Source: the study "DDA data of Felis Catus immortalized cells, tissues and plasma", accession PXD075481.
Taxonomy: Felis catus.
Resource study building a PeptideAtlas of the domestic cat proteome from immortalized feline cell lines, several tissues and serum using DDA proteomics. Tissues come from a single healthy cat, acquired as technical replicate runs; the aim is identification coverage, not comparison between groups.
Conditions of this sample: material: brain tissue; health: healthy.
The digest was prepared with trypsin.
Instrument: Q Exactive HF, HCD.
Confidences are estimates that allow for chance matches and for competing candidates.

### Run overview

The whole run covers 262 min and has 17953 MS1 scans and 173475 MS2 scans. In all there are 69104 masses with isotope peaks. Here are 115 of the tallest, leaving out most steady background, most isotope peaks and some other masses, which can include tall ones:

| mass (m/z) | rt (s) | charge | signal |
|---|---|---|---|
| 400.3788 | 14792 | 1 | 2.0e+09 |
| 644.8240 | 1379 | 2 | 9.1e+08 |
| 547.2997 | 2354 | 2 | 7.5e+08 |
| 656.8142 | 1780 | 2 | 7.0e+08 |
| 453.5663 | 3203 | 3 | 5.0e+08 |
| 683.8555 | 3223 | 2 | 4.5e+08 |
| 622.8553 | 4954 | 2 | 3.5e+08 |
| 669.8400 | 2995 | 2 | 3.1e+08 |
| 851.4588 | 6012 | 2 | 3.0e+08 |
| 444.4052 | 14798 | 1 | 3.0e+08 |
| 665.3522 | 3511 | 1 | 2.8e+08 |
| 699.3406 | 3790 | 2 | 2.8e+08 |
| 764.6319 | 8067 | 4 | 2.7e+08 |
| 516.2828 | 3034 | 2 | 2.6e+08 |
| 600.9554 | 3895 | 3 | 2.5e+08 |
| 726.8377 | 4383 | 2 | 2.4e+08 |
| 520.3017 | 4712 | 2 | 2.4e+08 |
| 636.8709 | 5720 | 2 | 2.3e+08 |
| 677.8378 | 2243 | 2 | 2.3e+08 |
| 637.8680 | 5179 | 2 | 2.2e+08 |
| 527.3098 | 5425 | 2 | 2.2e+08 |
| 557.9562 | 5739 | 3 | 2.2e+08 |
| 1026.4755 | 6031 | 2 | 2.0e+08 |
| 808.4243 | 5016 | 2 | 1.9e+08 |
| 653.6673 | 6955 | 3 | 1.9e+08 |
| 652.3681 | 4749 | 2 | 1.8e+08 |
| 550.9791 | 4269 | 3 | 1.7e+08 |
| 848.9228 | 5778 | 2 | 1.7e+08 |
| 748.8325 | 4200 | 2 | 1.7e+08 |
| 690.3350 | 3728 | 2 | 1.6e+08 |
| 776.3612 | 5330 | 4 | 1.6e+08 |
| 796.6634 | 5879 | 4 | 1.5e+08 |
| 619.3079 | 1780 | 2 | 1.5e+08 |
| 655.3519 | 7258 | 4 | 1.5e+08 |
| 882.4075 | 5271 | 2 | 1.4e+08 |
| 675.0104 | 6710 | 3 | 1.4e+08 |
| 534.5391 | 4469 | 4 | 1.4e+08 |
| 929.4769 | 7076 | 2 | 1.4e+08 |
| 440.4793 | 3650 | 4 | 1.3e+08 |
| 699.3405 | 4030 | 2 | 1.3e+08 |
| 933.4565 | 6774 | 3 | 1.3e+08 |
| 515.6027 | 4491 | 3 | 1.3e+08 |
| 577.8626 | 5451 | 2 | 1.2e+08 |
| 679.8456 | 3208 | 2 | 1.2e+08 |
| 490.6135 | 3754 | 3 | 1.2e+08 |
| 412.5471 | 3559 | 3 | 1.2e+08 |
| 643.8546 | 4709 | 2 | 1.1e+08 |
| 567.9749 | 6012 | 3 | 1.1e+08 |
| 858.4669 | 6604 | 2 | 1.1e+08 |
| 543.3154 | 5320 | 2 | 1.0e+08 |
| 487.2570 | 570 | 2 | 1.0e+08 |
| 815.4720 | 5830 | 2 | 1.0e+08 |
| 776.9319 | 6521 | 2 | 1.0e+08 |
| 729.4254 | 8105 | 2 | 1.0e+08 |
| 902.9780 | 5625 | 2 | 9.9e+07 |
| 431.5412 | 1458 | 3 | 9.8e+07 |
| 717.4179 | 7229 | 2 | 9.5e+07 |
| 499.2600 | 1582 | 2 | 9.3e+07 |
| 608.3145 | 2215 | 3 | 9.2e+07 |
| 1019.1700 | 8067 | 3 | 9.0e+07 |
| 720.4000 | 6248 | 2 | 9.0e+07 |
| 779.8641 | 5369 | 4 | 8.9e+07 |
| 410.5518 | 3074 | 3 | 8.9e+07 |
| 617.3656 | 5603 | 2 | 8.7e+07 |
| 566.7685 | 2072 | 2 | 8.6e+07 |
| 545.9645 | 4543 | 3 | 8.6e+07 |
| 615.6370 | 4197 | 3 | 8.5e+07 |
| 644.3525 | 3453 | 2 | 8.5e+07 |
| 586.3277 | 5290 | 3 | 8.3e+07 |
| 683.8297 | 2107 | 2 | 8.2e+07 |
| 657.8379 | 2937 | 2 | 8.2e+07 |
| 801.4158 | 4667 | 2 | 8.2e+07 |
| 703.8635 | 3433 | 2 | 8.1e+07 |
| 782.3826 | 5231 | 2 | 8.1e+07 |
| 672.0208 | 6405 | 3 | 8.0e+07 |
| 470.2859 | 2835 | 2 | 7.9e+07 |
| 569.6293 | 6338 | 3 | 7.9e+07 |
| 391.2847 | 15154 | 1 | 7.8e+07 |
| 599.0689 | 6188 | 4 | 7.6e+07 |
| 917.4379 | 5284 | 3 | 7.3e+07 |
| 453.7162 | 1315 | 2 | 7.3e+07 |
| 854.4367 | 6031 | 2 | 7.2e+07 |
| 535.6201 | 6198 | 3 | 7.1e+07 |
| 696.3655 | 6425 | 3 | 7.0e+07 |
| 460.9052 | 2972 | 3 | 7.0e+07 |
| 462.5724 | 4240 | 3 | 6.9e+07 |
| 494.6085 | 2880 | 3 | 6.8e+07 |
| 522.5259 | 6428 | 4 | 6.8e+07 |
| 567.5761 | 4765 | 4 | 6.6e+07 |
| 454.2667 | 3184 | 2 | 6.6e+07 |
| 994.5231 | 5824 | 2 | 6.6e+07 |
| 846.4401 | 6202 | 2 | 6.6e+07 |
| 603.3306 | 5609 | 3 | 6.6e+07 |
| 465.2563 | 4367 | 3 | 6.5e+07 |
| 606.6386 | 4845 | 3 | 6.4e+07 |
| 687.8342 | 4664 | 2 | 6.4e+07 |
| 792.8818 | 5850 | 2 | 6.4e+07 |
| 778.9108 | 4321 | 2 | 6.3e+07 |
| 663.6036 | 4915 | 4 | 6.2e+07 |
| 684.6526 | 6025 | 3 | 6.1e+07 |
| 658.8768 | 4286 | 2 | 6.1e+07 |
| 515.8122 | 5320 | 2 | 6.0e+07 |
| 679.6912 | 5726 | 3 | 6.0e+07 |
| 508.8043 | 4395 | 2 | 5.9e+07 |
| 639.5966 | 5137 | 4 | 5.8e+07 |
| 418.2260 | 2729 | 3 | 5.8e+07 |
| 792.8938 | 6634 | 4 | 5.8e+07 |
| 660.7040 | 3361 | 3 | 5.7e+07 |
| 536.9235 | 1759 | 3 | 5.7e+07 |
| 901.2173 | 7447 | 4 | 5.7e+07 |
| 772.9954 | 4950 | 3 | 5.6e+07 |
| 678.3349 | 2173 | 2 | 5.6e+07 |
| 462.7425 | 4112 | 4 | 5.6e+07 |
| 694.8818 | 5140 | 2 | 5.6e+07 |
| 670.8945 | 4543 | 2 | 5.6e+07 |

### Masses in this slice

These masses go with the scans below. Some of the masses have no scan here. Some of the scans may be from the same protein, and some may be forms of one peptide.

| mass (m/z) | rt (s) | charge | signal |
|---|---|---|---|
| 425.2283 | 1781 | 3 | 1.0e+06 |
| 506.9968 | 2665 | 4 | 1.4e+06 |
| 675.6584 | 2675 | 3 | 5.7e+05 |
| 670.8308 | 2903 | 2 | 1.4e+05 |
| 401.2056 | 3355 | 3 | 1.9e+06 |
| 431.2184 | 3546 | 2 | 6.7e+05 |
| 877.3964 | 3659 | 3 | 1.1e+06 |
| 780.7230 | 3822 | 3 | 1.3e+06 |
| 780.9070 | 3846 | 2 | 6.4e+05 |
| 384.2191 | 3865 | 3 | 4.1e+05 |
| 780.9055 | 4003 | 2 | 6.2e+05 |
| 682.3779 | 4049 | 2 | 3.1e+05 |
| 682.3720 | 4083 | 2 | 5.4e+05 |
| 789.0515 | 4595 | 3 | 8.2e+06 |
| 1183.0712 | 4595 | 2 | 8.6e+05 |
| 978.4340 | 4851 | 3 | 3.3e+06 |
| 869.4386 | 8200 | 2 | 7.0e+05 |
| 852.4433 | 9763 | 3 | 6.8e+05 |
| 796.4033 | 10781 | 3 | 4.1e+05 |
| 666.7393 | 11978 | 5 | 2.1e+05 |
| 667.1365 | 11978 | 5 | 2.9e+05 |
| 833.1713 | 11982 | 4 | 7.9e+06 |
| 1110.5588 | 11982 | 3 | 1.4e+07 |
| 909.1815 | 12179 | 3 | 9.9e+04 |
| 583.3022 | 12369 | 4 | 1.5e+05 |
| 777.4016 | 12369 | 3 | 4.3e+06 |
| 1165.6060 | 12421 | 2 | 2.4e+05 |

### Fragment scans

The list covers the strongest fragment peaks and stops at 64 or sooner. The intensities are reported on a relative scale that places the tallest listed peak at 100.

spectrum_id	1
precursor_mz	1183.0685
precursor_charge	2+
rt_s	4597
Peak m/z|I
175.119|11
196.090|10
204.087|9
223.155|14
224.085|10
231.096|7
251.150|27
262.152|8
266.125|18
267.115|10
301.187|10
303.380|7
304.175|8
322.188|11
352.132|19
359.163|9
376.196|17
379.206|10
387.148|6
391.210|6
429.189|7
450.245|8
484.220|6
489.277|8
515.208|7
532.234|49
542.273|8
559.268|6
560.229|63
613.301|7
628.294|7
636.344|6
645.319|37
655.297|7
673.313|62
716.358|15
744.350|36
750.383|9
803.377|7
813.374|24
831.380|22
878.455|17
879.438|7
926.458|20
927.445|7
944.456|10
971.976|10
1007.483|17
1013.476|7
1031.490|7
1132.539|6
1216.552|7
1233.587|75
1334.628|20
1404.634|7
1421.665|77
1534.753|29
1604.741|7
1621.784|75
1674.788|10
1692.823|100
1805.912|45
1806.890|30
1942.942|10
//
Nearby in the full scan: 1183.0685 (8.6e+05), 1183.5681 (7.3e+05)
Candidates:
  MYGAHLASISTPEEQNFINSR (0.99)
Protein: Brevican core protein (BCAN, A0ABI7WQN2)
Assigned peaks: y1 175.119, y2 262.152, y3 376.196, y4 489.277, y5 636.344, y6 750.383, y7 878.455, y8 1007.483, y10 1233.587, y11 1334.628, y12 1421.665, y13 1534.753, y14 1621.784, y15 1692.823, y16 1805.912, y17 1942.942, y17²⁺ 971.976, b3 352.132, b5 560.229, b6 673.313, b7 744.350, b8 831.380, b9 944.456, b10 1031.490, b11 1132.539, y3-NH3 359.163, y10-NH3 1216.552, y12-NH3 1404.634, y14-NH3 1604.741, y15-H2O 1674.788, b6-H2O 655.297, b8-H2O 813.374, b9-H2O 926.458, b10-H2O 1013.476, a2 267.115, a5 532.234, a6 645.319, a7 716.358, int HL-CO 223.155, int HL 251.150, int GAH 266.125, int AHL 322.188, int GAHL 379.206, int EEQ 387.148, int YGAH 429.189

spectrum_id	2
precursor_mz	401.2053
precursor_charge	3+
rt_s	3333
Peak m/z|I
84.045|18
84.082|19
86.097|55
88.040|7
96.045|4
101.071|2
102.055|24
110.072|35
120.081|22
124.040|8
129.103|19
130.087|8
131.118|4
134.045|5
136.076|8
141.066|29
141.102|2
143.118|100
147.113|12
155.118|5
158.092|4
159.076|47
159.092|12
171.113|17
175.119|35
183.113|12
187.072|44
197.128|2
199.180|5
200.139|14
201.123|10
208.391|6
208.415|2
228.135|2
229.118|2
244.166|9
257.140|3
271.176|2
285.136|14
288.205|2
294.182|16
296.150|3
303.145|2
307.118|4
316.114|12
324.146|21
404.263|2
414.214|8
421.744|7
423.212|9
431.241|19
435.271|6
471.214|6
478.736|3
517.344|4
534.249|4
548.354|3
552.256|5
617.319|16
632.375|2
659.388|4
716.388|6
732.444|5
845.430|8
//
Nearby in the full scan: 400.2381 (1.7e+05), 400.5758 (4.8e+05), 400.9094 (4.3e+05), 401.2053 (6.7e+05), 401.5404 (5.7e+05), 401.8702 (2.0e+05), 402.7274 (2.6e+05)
Candidates:
  AVGEEVWHFK (0.99)
Protein: Neural cell adhesion molecule 1 (NCAM1, A0ABI7ZJP6)
Assigned peaks: y1 147.113, y2 294.182, y3 431.241, y4 617.319, y5 716.388, y6 845.430, b2 171.113, b3 228.135, y1-H2O 129.103, y1-NH3 130.087, y3-NH3 414.214, y7-H2O²⁺ 478.736, a2 143.118, a3 200.139, int GEE 316.114, int VWH 423.212, int WHF 471.214, int EVWH 552.256, E-H2O immonium 84.045, K-NH3 immonium 84.082, E immonium 102.055, H immonium 110.072, F immonium 120.081, W immonium 159.092

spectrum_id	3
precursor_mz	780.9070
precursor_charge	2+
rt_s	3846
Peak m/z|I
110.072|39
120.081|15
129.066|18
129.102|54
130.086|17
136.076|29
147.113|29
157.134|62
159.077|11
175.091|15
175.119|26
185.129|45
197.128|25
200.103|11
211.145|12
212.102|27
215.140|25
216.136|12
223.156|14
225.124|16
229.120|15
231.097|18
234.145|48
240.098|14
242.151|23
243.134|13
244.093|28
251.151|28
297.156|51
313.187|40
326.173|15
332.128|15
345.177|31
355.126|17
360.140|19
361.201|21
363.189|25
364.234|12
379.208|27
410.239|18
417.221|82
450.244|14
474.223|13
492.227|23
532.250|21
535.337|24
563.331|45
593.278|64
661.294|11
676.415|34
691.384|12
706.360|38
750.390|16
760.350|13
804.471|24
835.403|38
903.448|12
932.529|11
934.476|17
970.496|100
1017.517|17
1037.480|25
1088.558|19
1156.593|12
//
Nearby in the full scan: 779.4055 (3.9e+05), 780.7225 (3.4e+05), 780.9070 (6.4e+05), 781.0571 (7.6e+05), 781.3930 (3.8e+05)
Candidates:
  GAIYSVPIVEDGGGAR (0.99)
Protein: Brevican core protein (BCAN, A0ABI7WQN2)
Assigned peaks: y1 175.119, y5 417.221, y6 532.250, y7 661.294, y10 970.496, y12 1156.593, b2 129.066, b3 242.151, Y immonium 136.076

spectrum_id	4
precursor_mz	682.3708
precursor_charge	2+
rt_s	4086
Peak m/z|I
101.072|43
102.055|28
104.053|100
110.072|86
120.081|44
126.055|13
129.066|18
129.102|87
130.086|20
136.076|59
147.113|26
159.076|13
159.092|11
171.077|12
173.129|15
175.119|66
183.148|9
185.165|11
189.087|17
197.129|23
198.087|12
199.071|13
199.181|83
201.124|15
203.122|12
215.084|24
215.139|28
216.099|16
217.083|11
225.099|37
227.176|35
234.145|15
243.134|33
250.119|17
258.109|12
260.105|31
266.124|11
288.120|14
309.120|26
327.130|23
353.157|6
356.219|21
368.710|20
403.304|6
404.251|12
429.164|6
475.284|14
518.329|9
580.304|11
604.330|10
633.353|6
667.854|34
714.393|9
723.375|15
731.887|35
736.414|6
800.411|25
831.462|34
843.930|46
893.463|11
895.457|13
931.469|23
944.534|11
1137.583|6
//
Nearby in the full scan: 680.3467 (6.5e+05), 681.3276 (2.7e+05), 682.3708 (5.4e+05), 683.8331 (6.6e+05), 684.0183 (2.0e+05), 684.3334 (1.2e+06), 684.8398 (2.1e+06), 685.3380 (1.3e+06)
Candidates:
  LIELYQEAGISK (0.99)
Protein: Transaldolase (TALDO1, A0ABI7W701)
Assigned peaks: y1 147.113, y2 234.145, y4 404.251, y5 475.284, y6 604.330, y8 895.457, y10 1137.583, b2 227.176, b3 356.219, y1-H2O 129.102, y1-NH3 130.086, a2 199.181, int EAG 258.109, Q immonium 101.072, E immonium 102.055, Y immonium 136.076

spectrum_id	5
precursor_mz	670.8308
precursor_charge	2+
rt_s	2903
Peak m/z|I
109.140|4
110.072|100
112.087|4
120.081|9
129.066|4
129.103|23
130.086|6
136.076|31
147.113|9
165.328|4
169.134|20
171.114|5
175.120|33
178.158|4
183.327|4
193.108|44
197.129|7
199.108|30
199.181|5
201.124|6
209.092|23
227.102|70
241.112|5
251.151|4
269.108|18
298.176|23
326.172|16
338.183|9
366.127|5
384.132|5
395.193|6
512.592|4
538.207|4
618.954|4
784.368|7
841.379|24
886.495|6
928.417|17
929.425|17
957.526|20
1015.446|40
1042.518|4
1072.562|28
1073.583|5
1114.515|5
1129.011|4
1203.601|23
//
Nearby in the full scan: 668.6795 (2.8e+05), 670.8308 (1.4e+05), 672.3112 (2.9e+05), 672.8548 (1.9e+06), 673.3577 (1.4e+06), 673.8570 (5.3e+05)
Candidates:
  HMDAAGEVLLER (0.80)
  another sequence or form (0.20)
Protein: 3-hydroxyisobutyryl-CoA hydrolase (HIBCH, A0ABI7ZCK7), if the peptide is right
Assigned peaks: y1 175.120, y8 886.495, y9 957.526, y10 1072.562, y11 1203.601, b2 269.108, b3 384.132, b3-H2O 366.127, a2 241.112, H immonium 110.072, R-NH3 immonium 112.087

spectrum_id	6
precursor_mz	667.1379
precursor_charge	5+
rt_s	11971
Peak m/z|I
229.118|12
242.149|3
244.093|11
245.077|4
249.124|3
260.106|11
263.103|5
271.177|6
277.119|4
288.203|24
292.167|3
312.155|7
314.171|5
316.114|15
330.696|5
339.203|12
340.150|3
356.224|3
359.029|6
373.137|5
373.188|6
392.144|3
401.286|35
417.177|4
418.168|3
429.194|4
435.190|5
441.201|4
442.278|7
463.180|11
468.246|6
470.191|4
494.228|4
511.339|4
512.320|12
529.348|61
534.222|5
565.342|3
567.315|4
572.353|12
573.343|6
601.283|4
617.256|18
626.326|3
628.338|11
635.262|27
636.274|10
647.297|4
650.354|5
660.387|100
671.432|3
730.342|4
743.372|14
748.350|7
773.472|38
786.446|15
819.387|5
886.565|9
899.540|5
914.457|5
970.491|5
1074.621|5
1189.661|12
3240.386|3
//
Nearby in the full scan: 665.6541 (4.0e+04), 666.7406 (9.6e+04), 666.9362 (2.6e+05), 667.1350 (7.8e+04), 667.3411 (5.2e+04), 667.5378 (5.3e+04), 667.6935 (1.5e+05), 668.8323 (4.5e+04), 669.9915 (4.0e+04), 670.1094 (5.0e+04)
Candidates:
  TAFDEAIAELDTLNEESYKDSTLIMQLLR isolated at M+2 (0.90)
Protein: 14-3-3 domain-containing protein (YWHAB, A0ABI7YDN1)
Assigned peaks: y2 288.203, y3 401.286, y4 529.348, y5 660.387, y5²⁺ 330.696, y6 773.472, y9 1074.621, y10 1189.661, y16²⁺ 970.491, b4 435.190, b6 635.262, b7 748.350, b8 819.387, y2-NH3 271.177, y4-NH3 512.320, b4-H2O 417.177, b6-H2O 617.256, b7-H2O 730.342, a3 292.167, int LD 229.118, int QL 242.149, int NE 244.093, int DE 245.077, int MQ 260.106, int FD 263.103, int EAI 314.171, int DEA 316.114, int NEE 373.137, int IMQ 373.188, int FDE 392.144, int DEAI 429.194, int AFDE 463.180, int SYKD 494.228

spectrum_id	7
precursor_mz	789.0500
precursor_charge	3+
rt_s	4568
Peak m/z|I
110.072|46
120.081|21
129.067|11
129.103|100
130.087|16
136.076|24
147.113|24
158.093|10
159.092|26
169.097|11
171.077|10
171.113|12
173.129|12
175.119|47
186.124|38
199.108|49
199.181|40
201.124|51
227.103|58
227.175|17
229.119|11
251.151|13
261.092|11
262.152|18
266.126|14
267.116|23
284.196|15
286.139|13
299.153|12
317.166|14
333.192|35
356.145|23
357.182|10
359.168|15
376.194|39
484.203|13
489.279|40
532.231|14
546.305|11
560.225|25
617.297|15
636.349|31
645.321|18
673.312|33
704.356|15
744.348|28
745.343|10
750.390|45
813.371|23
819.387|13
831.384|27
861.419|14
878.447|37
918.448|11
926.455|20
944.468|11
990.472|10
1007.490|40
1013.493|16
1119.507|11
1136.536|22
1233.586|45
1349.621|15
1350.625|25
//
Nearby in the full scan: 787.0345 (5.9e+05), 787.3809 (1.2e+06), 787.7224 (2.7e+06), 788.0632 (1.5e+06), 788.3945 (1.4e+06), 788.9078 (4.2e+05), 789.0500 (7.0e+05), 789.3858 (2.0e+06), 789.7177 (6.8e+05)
Same neutral mass as scan 1, in a different charge state and at about the same time. Shared peaks include scan 1's y2, y3, y4, y5, y6, y7, y8 and y10.
Candidates:
  MYGAHLASISTPEEQNFINSR (0.99)
Protein: Brevican core protein (BCAN, A0ABI7WQN2)
Assigned peaks: y1 175.119, y2 262.152, y3 376.194, y4 489.279, y5 636.349, y6 750.390, y7 878.447, y8 1007.490, y9 1136.536, y10 1233.586, y10²⁺ 617.297, b5 560.225, b6 673.312, b7 744.348, b8 831.384, b9 944.468, y1-NH3 158.093, y3-NH3 359.168, y7-NH3 861.419, y8-NH3 990.472, y9-NH3 1119.507, b8-H2O 813.371, b9-H2O 926.455, b10-H2O 1013.493, a2 267.116, a5 532.231, a6 645.321, int GA 129.067, int TP-CO 171.113, int SI-CO 173.129, int TP 199.108, int SI 201.124, int PE 227.103, int HL 251.151, int GAH 266.126, int STP 286.139, int PEE 356.145, int PEEQ 484.203, H immonium 110.072, F immonium 120.081, Y immonium 136.076
Looks chimeric with: ILGADTSVDLEETGR, charge 2, m/z 788.40; its peaks: b2 227.175, b3 284.196, y6 704.356, y7 819.387, y8 918.448, y13 1349.621

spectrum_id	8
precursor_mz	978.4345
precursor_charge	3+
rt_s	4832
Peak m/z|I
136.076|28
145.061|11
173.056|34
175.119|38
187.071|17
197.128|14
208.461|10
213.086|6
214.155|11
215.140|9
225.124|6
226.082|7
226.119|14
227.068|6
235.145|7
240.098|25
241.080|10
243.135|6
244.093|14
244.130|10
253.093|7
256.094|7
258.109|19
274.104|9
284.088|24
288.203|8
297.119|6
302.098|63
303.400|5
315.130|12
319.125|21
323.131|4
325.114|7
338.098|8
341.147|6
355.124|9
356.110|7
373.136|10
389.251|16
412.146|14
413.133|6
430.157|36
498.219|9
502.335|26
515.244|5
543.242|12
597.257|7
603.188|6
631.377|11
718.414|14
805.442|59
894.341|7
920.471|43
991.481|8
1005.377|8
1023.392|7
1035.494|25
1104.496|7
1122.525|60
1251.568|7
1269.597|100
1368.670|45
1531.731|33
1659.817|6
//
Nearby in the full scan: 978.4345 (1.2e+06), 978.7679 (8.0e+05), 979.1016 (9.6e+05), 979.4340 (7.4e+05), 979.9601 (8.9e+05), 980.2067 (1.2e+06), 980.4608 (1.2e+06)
Candidates:
  DGEQIENEEDDKYVFSDDSSELTIR (0.99)
Protein: Neural cell adhesion molecule 1 (NCAM1, A0ABI7ZJP6)
Assigned peaks: y1 175.119, y2 288.203, y3 389.251, y4 502.335, y5 631.377, y6 718.414, y7 805.442, y8 920.471, y9 1035.494, y10 1122.525, y11 1269.597, y12 1368.670, y13 1531.731, y14 1659.817, b2 173.056, b3 302.098, b4 430.157, b5 543.242, b3-H2O 284.088, b4-H2O 412.146, b4-NH3 413.133, a2 145.061, a3 274.104, a5 515.244, int GE 187.071, int LT-H2O 197.128, int LT 215.140, int IE-H2O 225.124, int EN-H2O 226.082, int EQ-H2O 240.098, int IE 243.135, int EN 244.093, int DK 244.130, int EQ 258.109, int GEQ-H2O 297.119, int GEQ 315.130, int ENE-H2O 355.124, int ENE 373.136, Y immonium 136.076

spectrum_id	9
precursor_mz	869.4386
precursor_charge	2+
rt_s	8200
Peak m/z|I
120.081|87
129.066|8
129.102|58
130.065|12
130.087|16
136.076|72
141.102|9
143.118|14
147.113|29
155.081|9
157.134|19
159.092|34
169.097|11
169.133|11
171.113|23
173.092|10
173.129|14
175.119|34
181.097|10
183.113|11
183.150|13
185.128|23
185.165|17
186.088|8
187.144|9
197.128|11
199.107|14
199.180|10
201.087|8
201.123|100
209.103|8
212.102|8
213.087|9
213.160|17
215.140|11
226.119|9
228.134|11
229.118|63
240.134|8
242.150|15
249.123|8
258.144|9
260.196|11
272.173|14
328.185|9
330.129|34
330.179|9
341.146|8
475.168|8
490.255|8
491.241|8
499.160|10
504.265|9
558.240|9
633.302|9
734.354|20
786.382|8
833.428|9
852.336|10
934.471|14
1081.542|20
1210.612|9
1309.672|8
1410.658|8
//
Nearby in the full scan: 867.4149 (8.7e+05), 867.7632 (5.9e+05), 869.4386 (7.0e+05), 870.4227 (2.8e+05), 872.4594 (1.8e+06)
Candidates:
  DLVDDVFTVTEDEIK (0.99)
Protein: L-serine ammonia-lyase (SRR, A0ABI8AIH8)
Assigned peaks: y1 147.113, y2 260.196, y4 504.265, y5 633.302, y6 734.354, y7 833.428, y8 934.471, y9 1081.542, y12 1410.658, b2 229.118, b3 328.185, b5 558.240, y1-H2O 129.102, y1-NH3 130.087, a2 201.123, int VDD 330.129, int TEDE 475.168, F immonium 120.081

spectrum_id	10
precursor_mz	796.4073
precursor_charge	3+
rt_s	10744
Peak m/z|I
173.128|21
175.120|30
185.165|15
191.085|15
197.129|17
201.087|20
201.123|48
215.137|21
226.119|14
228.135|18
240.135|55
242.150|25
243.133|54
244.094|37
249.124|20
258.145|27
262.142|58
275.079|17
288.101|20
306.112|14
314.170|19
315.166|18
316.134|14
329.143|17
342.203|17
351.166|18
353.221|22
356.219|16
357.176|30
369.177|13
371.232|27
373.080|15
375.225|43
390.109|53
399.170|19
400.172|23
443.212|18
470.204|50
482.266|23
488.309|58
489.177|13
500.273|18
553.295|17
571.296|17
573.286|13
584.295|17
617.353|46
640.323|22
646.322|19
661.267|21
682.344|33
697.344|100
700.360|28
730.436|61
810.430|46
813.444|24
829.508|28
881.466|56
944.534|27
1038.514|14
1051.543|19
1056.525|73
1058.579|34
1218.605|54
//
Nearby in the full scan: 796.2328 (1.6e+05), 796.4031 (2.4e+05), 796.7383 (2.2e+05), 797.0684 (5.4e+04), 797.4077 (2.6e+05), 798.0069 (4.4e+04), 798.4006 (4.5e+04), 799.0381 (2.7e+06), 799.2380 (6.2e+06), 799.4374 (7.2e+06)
Candidates:
  EKIEAELQDIC[Carbamidomethyl]NDVLELLDK (0.99)
Protein: 14-3-3 domain-containing protein (YWHAB, A0ABI7YDN1)
Assigned peaks: y2 262.142, y3 375.225, y4 488.309, y5 617.353, y6 730.436, y7 829.508, y8 944.534, y9 1058.579, y10 1218.605, b2 258.145, b3 371.232, b4 500.273, b6 700.360, b7 813.444, b9 1056.525, b2-H2O 240.135, b3-H2O 353.221, b4-H2O 482.266, b5-H2O 553.295, b6-H2O 682.344, b9-H2O 1038.514, int EA 201.087, int LQ 242.150, int IE 243.133, int QD 244.094, int C[Carbamidomethyl]N 275.079, int IEA 314.170, int VLE 342.203, int LEL 356.219, int LQD 357.176, int C[Carbamidomethyl]ND 390.109, int C[Carbamidomethyl]NDV 489.177

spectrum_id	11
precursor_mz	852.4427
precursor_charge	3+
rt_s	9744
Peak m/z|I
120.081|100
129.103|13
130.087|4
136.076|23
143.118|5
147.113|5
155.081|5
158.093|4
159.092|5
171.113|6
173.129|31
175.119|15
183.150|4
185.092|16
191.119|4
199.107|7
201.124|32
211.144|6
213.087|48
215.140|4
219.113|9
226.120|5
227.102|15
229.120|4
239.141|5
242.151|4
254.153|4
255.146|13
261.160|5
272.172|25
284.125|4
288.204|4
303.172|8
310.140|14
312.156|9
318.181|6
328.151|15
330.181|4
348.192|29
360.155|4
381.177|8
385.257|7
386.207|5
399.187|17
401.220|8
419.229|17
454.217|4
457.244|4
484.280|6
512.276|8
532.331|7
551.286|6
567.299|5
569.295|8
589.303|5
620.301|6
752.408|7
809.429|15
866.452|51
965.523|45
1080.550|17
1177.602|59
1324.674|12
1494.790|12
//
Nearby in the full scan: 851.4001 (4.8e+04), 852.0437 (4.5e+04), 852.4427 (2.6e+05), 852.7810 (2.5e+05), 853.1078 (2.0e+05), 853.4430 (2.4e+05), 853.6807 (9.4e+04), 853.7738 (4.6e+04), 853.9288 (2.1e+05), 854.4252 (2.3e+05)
Candidates:
  SLFAMPETAIGLFPDVGGGYFLPR (0.99)
Protein: 3-hydroxyisobutyryl-CoA hydrolase (HIBCH, A0ABI7ZCK7)
Assigned peaks: y1 175.119, y2 272.172, y3 385.257, y6 752.408, y7 809.429, y8 866.452, y9 965.523, y10 1080.550, y11 1177.602, y11²⁺ 589.303, y12 1324.674, y14 1494.790, b2 201.124, b3 348.192, b4 419.229, y1-NH3 158.093, y2-NH3 255.146, b3-H2O 330.181, b4-H2O 401.220, a2 173.129, int IG-CO 143.118, int IG 171.113, int LP-CO 183.150, int PD-CO 185.092, int FA-CO 191.119, int PE-CO 199.107, int LP 211.144, int PD 213.087, int FA 219.113, int PE 227.102, int AIG 242.151, int LF 261.160, int PET-H2O 310.140, int PDV 312.156, int GLF 318.181, int PET 328.151, int FPD 360.155, int PETA 399.187, int PETAI 512.276, int PETAIG 569.295, F immonium 120.081, Y immonium 136.076

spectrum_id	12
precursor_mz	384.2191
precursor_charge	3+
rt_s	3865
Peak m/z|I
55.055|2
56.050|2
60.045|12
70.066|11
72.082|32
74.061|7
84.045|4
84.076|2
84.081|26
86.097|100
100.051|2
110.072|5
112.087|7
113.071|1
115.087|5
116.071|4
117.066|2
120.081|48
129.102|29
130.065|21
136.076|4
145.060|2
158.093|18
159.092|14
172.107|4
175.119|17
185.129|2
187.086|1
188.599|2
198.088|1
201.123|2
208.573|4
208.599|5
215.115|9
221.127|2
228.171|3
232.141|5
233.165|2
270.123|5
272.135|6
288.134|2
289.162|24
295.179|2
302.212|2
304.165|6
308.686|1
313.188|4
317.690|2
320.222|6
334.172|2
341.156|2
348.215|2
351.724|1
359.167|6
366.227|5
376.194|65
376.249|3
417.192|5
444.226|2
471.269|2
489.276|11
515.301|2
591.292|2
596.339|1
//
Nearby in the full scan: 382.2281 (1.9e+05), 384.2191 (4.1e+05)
Candidates:
  VKWTFLSGGR (0.99)
Protein: Brevican core protein (BCAN, A0ABI7WQN2)
Assigned peaks: y1 175.119, y2 232.141, y3 289.162, y4 376.194, y4²⁺ 188.599, y5 489.276, b2 228.171, b4 515.301, y1-NH3 158.093, y2-NH3 215.115, y3-NH3 272.135, y4-NH3 359.167, y5-H2O 471.269, int SG-CO 117.066, int SG 145.060, int LS 201.123, int WT-H2O 270.123, int WT 288.134, S immonium 60.045, V immonium 72.082, T immonium 74.061, K-NH3 immonium 84.081, L/I immonium 86.097, R-NH3 immonium 112.087, F immonium 120.081, W immonium 159.092

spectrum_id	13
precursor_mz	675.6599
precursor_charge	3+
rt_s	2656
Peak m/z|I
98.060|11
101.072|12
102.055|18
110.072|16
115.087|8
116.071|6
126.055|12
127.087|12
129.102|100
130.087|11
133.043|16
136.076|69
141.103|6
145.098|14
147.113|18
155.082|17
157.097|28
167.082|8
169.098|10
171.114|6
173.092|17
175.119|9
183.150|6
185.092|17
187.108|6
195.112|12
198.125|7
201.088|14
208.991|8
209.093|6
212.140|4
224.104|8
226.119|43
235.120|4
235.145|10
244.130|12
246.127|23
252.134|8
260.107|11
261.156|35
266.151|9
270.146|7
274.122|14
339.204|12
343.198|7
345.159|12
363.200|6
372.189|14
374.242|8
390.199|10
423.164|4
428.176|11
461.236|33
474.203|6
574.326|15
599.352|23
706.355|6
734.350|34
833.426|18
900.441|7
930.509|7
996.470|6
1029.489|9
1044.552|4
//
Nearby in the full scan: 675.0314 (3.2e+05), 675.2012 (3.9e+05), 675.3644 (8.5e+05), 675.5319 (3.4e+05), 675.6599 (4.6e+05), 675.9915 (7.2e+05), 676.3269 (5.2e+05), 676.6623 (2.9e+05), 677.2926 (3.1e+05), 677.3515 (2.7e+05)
Candidates:
  KVDKNDEAEYVC[Carbamidomethyl]IAENK (0.99)
Protein: Neural cell adhesion molecule 1 (NCAM1, A0ABI7ZJP6)
Assigned peaks: y1 147.113, y2 261.156, y3 390.199, y4 461.236, y5 574.326, y6 734.350, y7 833.426, y8 996.470, b3 343.198, b8 900.441, b9 1029.489, y1-H2O 129.102, y1-NH3 130.087, y2-NH3 244.130, y3-H2O 372.189, int C[Carbamidomethyl]IA 345.159, int C[Carbamidomethyl]IAE 474.203, E immonium 102.055, C(cam) immonium 133.043, Y immonium 136.076

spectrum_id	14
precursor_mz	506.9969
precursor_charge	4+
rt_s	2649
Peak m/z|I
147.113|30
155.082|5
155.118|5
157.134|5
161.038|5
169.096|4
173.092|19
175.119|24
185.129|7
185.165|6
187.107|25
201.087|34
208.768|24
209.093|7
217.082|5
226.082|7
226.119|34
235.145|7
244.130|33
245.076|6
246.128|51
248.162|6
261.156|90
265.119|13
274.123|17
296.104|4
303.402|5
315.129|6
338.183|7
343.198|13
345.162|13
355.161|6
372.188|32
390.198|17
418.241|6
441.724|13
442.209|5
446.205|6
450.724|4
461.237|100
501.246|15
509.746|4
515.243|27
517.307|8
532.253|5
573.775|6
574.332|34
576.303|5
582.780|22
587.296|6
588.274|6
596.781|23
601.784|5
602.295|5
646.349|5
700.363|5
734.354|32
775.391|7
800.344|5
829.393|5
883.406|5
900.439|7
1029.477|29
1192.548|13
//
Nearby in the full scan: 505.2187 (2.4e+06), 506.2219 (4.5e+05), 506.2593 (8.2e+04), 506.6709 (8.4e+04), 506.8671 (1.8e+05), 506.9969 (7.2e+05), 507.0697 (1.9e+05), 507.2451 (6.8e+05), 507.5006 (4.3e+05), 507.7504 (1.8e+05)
Same neutral mass as scan 13, in a different charge state and at about the same time. Recurring here: scan 13's b3, b8, b9, y1, y2, y3, y4 and y6.
Candidates:
  KVDKNDEAEYVC[Carbamidomethyl]IAENK (0.99)
Protein: Neural cell adhesion molecule 1 (NCAM1, A0ABI7ZJP6)
Assigned peaks: y1 147.113, y2 261.156, y3 390.198, y4 461.237, y6 734.354, b3 343.198, b6 700.363, b7 829.393, b8 900.439, b8²⁺ 450.724, b9 1029.477, b9²⁺ 515.243, b10 1192.548, b10²⁺ 596.781, y2-NH3 244.130, y3-H2O 372.188, b8-NH3 883.406, b8-H2O²⁺ 441.724, b8-NH3²⁺ 442.209, b10-NH3²⁺ 588.274, int IA-CO 157.134, int EA-CO 173.092, int IA 185.129, int EA 201.087, int DE-CO 217.082, int DE 245.076, int C[Carbamidomethyl]I-CO 246.128, int C[Carbamidomethyl]I 274.123, int AEN 315.129, int C[Carbamidomethyl]IA 345.162

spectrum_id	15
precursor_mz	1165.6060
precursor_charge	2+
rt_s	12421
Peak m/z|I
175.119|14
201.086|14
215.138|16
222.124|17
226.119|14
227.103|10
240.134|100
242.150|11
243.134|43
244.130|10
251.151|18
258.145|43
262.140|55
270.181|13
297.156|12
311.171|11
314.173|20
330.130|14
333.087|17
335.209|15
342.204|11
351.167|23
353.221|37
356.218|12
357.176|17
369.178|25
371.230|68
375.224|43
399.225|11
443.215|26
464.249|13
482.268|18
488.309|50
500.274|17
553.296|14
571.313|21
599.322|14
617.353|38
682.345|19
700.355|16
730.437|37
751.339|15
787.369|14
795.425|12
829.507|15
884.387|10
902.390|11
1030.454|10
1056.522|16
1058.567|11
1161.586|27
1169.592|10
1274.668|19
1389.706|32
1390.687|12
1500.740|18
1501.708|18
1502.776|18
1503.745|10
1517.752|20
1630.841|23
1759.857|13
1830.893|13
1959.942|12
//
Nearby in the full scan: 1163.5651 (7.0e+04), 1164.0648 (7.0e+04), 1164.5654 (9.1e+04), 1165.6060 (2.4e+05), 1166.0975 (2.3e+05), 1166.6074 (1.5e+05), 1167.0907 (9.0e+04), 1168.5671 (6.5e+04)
Relative to scan 10, the neutral mass is about 57.00 Da lighter. The peaks in common include scan 10's b9, y2, y3, y4, y5, y6, y7 and y9. Shifted by that mass: that scan's y10 to 1161.586.
Candidates:
  EKIEAELQDICNDVLELLDK (0.99)
Protein: 14-3-3 domain-containing protein (YWHAB, A0ABI7YDN1)
Assigned peaks: y2 262.140, y3 375.224, y4 488.309, y5 617.353, y6 730.437, y7 829.507, y9 1058.567, y10 1161.586, y11 1274.668, y12 1389.706, y13 1517.752, y14 1630.841, y15 1759.857, y16 1830.893, y17 1959.942, b2 258.145, b3 371.230, b4 500.274, b5 571.313, b6 700.355, b9 1056.522, b10 1169.592, b13 1501.708, b13²⁺ 751.339, y2-H2O 244.130, y13-NH3 1500.740, b2-H2O 240.134, b3-H2O 353.221, b4-H2O 482.268, b5-H2O 553.296, b6-H2O 682.345, b7-H2O 795.425, int EA 201.086, int IE-CO 215.138, int LQ 242.150, int IE 243.134, int IEA 314.173, int EAE 330.130, int CND 333.087, int VLE 342.204, int LEL 356.218, int LQD 357.176, int IEAE 443.215

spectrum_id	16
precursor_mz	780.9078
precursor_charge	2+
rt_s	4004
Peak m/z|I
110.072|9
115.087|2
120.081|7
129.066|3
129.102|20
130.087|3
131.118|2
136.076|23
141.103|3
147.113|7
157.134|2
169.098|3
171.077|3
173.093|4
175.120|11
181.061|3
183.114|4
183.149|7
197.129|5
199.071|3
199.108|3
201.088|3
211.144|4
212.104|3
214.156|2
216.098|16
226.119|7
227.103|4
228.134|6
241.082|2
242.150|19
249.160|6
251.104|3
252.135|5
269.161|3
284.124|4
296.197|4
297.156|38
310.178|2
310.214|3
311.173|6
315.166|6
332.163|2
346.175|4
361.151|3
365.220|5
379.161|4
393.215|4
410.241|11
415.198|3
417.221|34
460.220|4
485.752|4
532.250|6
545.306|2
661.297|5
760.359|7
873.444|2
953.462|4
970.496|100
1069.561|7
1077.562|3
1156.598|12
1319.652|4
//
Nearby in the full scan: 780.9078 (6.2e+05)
Same precursor as scan 3, but 3 min later. Recurring here: that scan's b2, b3, y1, y5, y6, y7, y10 and y12.
Candidates:
  GAIYSVPIVEDGGGAR (0.99)
Protein: Brevican core protein (BCAN, A0ABI7WQN2)
Assigned peaks: y1 175.120, y5 417.221, y6 532.250, y7 661.297, y8 760.359, y9 873.444, y10 970.496, y10²⁺ 485.752, y11 1069.561, y12 1156.598, y13 1319.652, b2 129.066, b3 242.150, y10-NH3 953.462, a3 214.156, int PI-CO 183.149, int VP 197.129, int PI 211.144, int YS 251.104, int VPI 310.214, Y immonium 136.076

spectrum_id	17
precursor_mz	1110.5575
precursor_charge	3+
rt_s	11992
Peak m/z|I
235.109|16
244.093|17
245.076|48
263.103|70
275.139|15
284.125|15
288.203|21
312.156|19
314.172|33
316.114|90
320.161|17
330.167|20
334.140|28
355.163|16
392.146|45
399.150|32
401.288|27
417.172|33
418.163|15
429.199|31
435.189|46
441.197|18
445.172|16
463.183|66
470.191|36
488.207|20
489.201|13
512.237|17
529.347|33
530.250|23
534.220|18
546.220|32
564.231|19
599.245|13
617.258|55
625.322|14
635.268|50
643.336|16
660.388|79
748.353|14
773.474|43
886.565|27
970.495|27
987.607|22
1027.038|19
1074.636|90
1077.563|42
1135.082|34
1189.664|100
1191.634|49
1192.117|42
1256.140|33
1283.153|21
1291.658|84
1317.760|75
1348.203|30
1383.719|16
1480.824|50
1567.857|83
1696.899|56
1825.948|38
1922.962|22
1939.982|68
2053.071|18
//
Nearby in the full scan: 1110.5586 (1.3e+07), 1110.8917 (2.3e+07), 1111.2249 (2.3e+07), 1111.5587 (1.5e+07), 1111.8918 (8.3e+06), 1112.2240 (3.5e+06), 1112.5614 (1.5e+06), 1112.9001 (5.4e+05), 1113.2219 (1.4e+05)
Candidates:
  TAFDEAIAELDTLNEESYKDSTLIMQLLR (0.99)
Protein: 14-3-3 domain-containing protein (YWHAB, A0ABI7YDN1)
Assigned peaks: y2 288.203, y3 401.288, y4 529.347, y5 660.388, y6 773.474, y7 886.565, y8 987.607, y9 1074.636, y10 1189.664, y11 1317.760, y12 1480.824, y13 1567.857, y14 1696.899, y15 1825.948, y16 1939.982, y16²⁺ 970.495, y17 2053.071, y17²⁺ 1027.038, y18²⁺ 1077.563, y19²⁺ 1135.082, y21²⁺ 1256.140, y22²⁺ 1291.658, y23²⁺ 1348.203, y24²⁺ 1383.719, b3 320.161, b4 435.189, b5 564.231, b6 635.268, b7 748.353, y16-NH3 1922.962, y22-NH3²⁺ 1283.153, b5-H2O 546.220, b6-H2O 617.258, int FD-CO 235.109, int NE 244.093, int DE 245.076, int FD 263.103, int LDT-H2O 312.156, int EAI 314.172, int DEA 316.114, int LDT 330.167, int AFD 334.140, int FDE 392.146, int DEAI 429.199, int AFDE 463.183

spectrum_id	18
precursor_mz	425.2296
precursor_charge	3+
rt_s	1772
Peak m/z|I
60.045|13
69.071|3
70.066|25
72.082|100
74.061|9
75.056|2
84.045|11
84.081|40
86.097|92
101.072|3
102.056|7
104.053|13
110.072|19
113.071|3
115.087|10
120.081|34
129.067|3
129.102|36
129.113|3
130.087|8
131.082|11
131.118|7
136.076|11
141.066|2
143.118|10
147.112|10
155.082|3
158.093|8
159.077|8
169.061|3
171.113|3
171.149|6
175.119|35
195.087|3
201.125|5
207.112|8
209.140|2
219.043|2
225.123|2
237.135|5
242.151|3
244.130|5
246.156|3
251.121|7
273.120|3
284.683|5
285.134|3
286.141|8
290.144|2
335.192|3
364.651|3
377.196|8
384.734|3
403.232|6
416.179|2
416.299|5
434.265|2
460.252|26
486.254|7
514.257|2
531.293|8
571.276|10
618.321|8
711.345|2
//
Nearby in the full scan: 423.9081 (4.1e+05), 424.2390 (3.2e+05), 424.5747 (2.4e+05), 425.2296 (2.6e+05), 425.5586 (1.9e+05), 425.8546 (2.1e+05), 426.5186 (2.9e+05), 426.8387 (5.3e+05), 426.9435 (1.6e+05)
Candidates:
  DKELVASAGLDR (0.99)
Protein: WD repeat-containing protein 48 (WDR48, A0ABI7WWR5)
Assigned peaks: y1 175.119, y2 290.144, y3 403.232, y4 460.252, y5 531.293, y6 618.321, b2 244.130, b4 486.254, y1-NH3 158.093, y2-NH3 273.120, y5-NH3 514.257, int AG-CO 101.072, int AG 129.067, int AS-CO 131.082, int AS-H2O 141.066, int VA-CO 143.118, int AS 159.077, int VA 171.113, int AGL 242.151, int GLD 286.141, S immonium 60.045, V immonium 72.082, E-H2O immonium 84.045, K-NH3 immonium 84.081, L/I immonium 86.097, E immonium 102.056, R immonium 129.113

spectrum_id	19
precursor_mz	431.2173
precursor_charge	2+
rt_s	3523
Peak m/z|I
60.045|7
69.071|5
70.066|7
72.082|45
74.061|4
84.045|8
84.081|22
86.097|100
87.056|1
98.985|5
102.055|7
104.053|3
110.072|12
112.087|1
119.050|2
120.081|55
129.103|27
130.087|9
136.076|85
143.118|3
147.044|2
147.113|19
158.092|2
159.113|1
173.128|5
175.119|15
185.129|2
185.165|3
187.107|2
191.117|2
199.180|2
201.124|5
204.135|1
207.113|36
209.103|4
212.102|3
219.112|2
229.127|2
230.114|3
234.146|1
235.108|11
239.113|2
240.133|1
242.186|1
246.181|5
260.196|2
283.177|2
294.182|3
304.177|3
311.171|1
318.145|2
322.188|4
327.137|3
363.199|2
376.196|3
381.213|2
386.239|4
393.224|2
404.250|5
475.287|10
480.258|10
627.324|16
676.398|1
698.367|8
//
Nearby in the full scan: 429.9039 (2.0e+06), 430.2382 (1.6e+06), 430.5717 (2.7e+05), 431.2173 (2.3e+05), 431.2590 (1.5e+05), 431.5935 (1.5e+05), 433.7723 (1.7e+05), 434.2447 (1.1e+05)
Candidates:
  YAFSFAR (0.95)
Protein: Brevican core protein (BCAN, A0ABI7WQN2)
Assigned peaks: y1 175.119, y3 393.224, y4 480.258, y5 627.324, y6 698.367, b2 235.108, y1-NH3 158.092, y2-NH3 229.127, y3-NH3 376.196, a2 207.113, S immonium 60.045, R-NH3 immonium 112.087, F immonium 120.081, Y immonium 136.076

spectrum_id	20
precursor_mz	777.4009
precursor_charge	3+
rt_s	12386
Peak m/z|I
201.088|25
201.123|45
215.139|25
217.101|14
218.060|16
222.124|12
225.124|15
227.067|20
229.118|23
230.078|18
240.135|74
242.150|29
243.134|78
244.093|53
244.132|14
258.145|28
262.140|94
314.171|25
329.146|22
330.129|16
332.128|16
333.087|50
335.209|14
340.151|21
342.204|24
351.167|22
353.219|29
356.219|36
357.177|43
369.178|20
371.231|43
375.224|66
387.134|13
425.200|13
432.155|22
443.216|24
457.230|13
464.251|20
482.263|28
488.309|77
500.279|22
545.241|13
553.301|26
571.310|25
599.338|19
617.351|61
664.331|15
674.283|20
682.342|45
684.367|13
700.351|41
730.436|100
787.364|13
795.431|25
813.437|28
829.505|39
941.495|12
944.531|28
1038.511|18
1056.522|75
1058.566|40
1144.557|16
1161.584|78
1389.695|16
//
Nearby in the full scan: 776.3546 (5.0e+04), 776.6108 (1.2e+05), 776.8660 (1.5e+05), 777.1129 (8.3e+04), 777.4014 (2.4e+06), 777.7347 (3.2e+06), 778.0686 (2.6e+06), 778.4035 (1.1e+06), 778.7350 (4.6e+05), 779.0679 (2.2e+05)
Same neutral mass as scan 15, in a different charge state. Shared peaks include that scan's y3, y4, y5, y6, y7, y9, y10 and y12.
Candidates:
  EKIEAELQDICNDVLELLDK (0.99)
Protein: 14-3-3 domain-containing protein (YWHAB, A0ABI7YDN1)
Assigned peaks: y2 262.140, y3 375.224, y4 488.309, y5 617.351, y6 730.436, y7 829.505, y8 944.531, y9 1058.566, y10 1161.584, y12 1389.695, b2 258.145, b3 371.231, b5 571.310, b6 700.351, b7 813.437, b8 941.495, b9 1056.522, y2-H2O 244.132, y5-H2O 599.338, y8-NH3²⁺ 464.251, y10-NH3 1144.557, b2-H2O 240.135, b3-H2O 353.219, b4-H2O 482.263, b5-H2O 553.301, b6-H2O 682.342, b7-H2O 795.431, b9-H2O 1038.511, int EA 201.088, int DI-CO 201.123, int IE-CO 215.139, int IC 217.101, int CN 218.060, int IE-H2O 225.124, int DI 229.118, int ND 230.078, int LQ 242.150, int IE 243.134, int QD 244.093, int IEA 314.171, int NDV 329.146, int EAE 330.129, int DIC 332.128, int CND 333.087, int VLE 342.204, int LEL 356.219, int LQD 357.177, int CNDV 432.155, int IEAE 443.216, int DVLE 457.230

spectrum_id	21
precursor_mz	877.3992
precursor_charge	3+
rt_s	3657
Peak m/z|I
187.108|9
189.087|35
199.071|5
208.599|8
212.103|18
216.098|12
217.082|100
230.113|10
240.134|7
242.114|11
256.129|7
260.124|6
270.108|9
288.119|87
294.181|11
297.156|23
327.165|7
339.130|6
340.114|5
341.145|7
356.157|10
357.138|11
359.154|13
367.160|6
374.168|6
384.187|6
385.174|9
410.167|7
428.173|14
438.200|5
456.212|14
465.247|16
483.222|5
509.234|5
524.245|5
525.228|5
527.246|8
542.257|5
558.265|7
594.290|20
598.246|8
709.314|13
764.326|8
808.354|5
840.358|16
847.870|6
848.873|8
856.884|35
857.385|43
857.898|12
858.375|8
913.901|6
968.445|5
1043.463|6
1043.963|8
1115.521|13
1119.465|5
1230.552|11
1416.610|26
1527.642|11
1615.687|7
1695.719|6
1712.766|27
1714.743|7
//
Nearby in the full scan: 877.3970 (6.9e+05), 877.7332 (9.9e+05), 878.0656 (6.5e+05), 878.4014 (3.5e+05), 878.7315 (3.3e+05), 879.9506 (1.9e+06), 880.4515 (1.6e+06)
Candidates:
  SEAASVSATNPAQGEDFKMDEGNFK (0.99)
Protein: Neural cell adhesion molecule 1 (NCAM1, A0ABI7ZJP6)
Assigned peaks: y2 294.181, y4 465.247, y5 594.290, y6 709.314, y7 840.358, y8 968.445, y9 1115.521, y9²⁺ 558.265, y10 1230.552, y12 1416.610, y14²⁺ 808.354, y15 1712.766, y15²⁺ 856.884, y16²⁺ 913.901, y19²⁺ 1043.463, b2 217.082, b3 288.119, b4 359.154, y13-NH3 1527.642, y13-NH3²⁺ 764.326, y15-NH3 1695.719, y15-H2O²⁺ 847.870, b2-H2O 199.071, b3-H2O 270.108, b4-H2O 341.145, b5-H2O 428.173, b6-H2O 527.246, a2 189.087, a3 260.124, int SV 187.108, int NP 212.103, int TN 216.098, int AAS 230.113, int PAQ 297.156, int SATN 374.168, int ATNP 384.187, int PAQGE 483.222, int PAQGED 598.246, y15²⁺ iso1 857.385, y19²⁺ iso1 1043.963

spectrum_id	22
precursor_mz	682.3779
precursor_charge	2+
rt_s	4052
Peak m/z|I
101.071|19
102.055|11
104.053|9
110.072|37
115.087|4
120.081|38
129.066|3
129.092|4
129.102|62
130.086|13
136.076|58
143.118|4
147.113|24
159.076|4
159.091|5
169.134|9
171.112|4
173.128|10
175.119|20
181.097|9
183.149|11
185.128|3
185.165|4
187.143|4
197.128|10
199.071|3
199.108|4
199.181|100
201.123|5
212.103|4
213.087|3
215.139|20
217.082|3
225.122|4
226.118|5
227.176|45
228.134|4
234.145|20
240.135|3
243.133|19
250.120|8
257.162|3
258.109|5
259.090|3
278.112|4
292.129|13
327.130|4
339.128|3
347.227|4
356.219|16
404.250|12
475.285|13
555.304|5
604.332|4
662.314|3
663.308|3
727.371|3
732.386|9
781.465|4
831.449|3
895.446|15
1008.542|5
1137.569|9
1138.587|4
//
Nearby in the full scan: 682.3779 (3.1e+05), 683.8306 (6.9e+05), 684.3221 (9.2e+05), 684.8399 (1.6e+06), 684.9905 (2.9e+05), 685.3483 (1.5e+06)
Same precursor as scan 4. The peaks in common include that scan's b3, y1, y2, y4, y5, y6, y8 and y10.
Candidates:
  LIELYQEAGISK (0.99)
Protein: Transaldolase (TALDO1, A0ABI7W701)
Assigned peaks: y1 147.113, y2 234.145, y3 347.227, y4 404.250, y5 475.285, y6 604.332, y7 732.386, y8 895.446, y9 1008.542, y10 1137.569, b2 227.176, b3 356.219, y1-H2O 129.102, y1-NH3 130.086, a2 199.181, int AG 129.066, int GI-CO 143.118, int GI 171.112, int IS-CO 173.128, int IS 201.123, int IE-CO 215.139, int IE-H2O 225.122, int IE 243.133, int QE 258.109, int YQ 292.129, Q immonium 101.071, E immonium 102.055, Y immonium 136.076

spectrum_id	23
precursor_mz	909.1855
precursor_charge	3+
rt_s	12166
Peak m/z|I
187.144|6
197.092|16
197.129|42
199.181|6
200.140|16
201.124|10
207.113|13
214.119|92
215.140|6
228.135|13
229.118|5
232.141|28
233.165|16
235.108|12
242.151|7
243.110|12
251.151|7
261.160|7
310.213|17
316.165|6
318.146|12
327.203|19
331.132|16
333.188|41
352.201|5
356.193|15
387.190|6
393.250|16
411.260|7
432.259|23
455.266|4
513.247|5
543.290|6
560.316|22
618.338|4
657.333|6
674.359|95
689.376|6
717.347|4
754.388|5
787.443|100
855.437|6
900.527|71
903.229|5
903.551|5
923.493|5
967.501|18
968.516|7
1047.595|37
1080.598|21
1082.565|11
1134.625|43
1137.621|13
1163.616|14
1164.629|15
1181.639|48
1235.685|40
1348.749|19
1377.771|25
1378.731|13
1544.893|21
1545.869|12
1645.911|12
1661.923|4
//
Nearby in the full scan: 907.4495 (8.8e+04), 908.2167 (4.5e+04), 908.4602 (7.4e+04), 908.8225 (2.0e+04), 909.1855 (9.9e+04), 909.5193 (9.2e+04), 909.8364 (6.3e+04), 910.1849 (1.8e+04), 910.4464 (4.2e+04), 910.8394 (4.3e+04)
Candidates:
  VNIQDFIHLTPVLTSFILNQVTGR (0.99)
Protein: L-serine ammonia-lyase (SRR, A0ABI8AIH8)
Assigned peaks: y2 232.141, y3 333.188, y4 432.259, y5 560.316, y6 674.359, y7 787.443, y8 900.527, y9 1047.595, y10 1134.625, y11 1235.685, y11²⁺ 618.338, y12 1348.749, y14 1544.893, y15 1645.911, b2 214.119, b3 327.203, b4 455.266, b6 717.347, b8 967.501, b9 1080.598, b10 1181.639, b12 1377.771, b12²⁺ 689.376, y3-NH3 316.165, y5-NH3 543.290, y6-NH3 657.333, b2-NH3 197.092, b10-H2O 1163.616, b15-NH3 1661.923, int LT-CO 187.144, int PV 197.129, int NI-CO 200.140, int VT 201.124, int SF-CO 207.113, int LT 215.140, int NI 228.135, int FI-CO 233.165, int SF 235.108, int IQ 242.151, int NQ 243.110, int IH 251.151, int FI 261.160, int PVL 310.213, int HLT 352.201, int NIQ 356.193, int LTPV 411.260, int DFIH 513.247, b10-H2O iso1 1164.629

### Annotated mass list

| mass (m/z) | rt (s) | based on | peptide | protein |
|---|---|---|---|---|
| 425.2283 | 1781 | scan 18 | DKELVASAGLDR | WDR48 |
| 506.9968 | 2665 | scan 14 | KVDKNDEAEYVC[Carbamidomethyl]IAENK | NCAM1 |
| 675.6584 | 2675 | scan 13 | KVDKNDEAEYVC[Carbamidomethyl]IAENK | NCAM1 |
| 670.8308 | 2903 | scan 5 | HMDAAGEVLLER (uncertain) | HIBCH, if the peptide is right |
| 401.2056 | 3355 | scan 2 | AVGEEVWHFK | NCAM1 |
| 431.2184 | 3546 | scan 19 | YAFSFAR | BCAN |
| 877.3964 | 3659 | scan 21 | SEAASVSATNPAQGEDFKMDEGNFK | NCAM1 |
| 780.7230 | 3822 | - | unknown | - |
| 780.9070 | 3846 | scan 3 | GAIYSVPIVEDGGGAR | BCAN |
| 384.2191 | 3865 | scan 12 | VKWTFLSGGR | BCAN |
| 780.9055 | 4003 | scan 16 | GAIYSVPIVEDGGGAR | BCAN |
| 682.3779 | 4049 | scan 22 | LIELYQEAGISK | TALDO1 |
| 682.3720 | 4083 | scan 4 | LIELYQEAGISK | TALDO1 |
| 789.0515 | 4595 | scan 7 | MYGAHLASISTPEEQNFINSR | BCAN |
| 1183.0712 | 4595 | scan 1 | MYGAHLASISTPEEQNFINSR | BCAN |
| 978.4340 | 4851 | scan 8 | DGEQIENEEDDKYVFSDDSSELTIR | NCAM1 |
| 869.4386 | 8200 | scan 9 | DLVDDVFTVTEDEIK | SRR |
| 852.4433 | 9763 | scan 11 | SLFAMPETAIGLFPDVGGGYFLPR | HIBCH |
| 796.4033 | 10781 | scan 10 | EKIEAELQDIC[Carbamidomethyl]NDVLELLDK | YWHAB |
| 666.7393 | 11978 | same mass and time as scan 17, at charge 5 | TAFDEAIAELDTLNEESYKDSTLIMQLLR | YWHAB |
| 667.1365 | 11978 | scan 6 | TAFDEAIAELDTLNEESYKDSTLIMQLLR isolated at M+2 | YWHAB |
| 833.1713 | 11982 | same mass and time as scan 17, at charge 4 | TAFDEAIAELDTLNEESYKDSTLIMQLLR | YWHAB |
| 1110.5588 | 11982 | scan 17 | TAFDEAIAELDTLNEESYKDSTLIMQLLR | YWHAB |
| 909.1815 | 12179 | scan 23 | VNIQDFIHLTPVLTSFILNQVTGR | SRR |
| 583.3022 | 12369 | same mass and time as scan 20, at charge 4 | EKIEAELQDICNDVLELLDK | YWHAB |
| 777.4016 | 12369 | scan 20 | EKIEAELQDICNDVLELLDK | YWHAB |
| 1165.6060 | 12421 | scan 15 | EKIEAELQDICNDVLELLDK | YWHAB |

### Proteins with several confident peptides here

- Scans 1, 3, 7, 12, 16 and 19: 4 peptides of Brevican core protein (BCAN, A0ABI7WQN2). These scans cover residues 86-95, 177-183, 408-423 and 716-736 of its 908 residues.
- Scans 2, 8, 13, 14 and 21: 4 peptides of Neural cell adhesion molecule 1 (NCAM1, A0ABI7ZJP6). These scans cover residues 250-291, 548-557 and 1015-1039 of its 1125 residues.
- Scans 6, 10, 15, 17 and 20: 2 peptides of 14-3-3 domain-containing protein (YWHAB, A0ABI7YDN1). These scans cover residues 116-135 and 226-254 of its 276 residues.
- Scans 9 and 23: 2 peptides of L-serine ammonia-lyase (SRR, A0ABI8AIH8). These scans cover residues 22-45 and 259-273 of its 344 residues.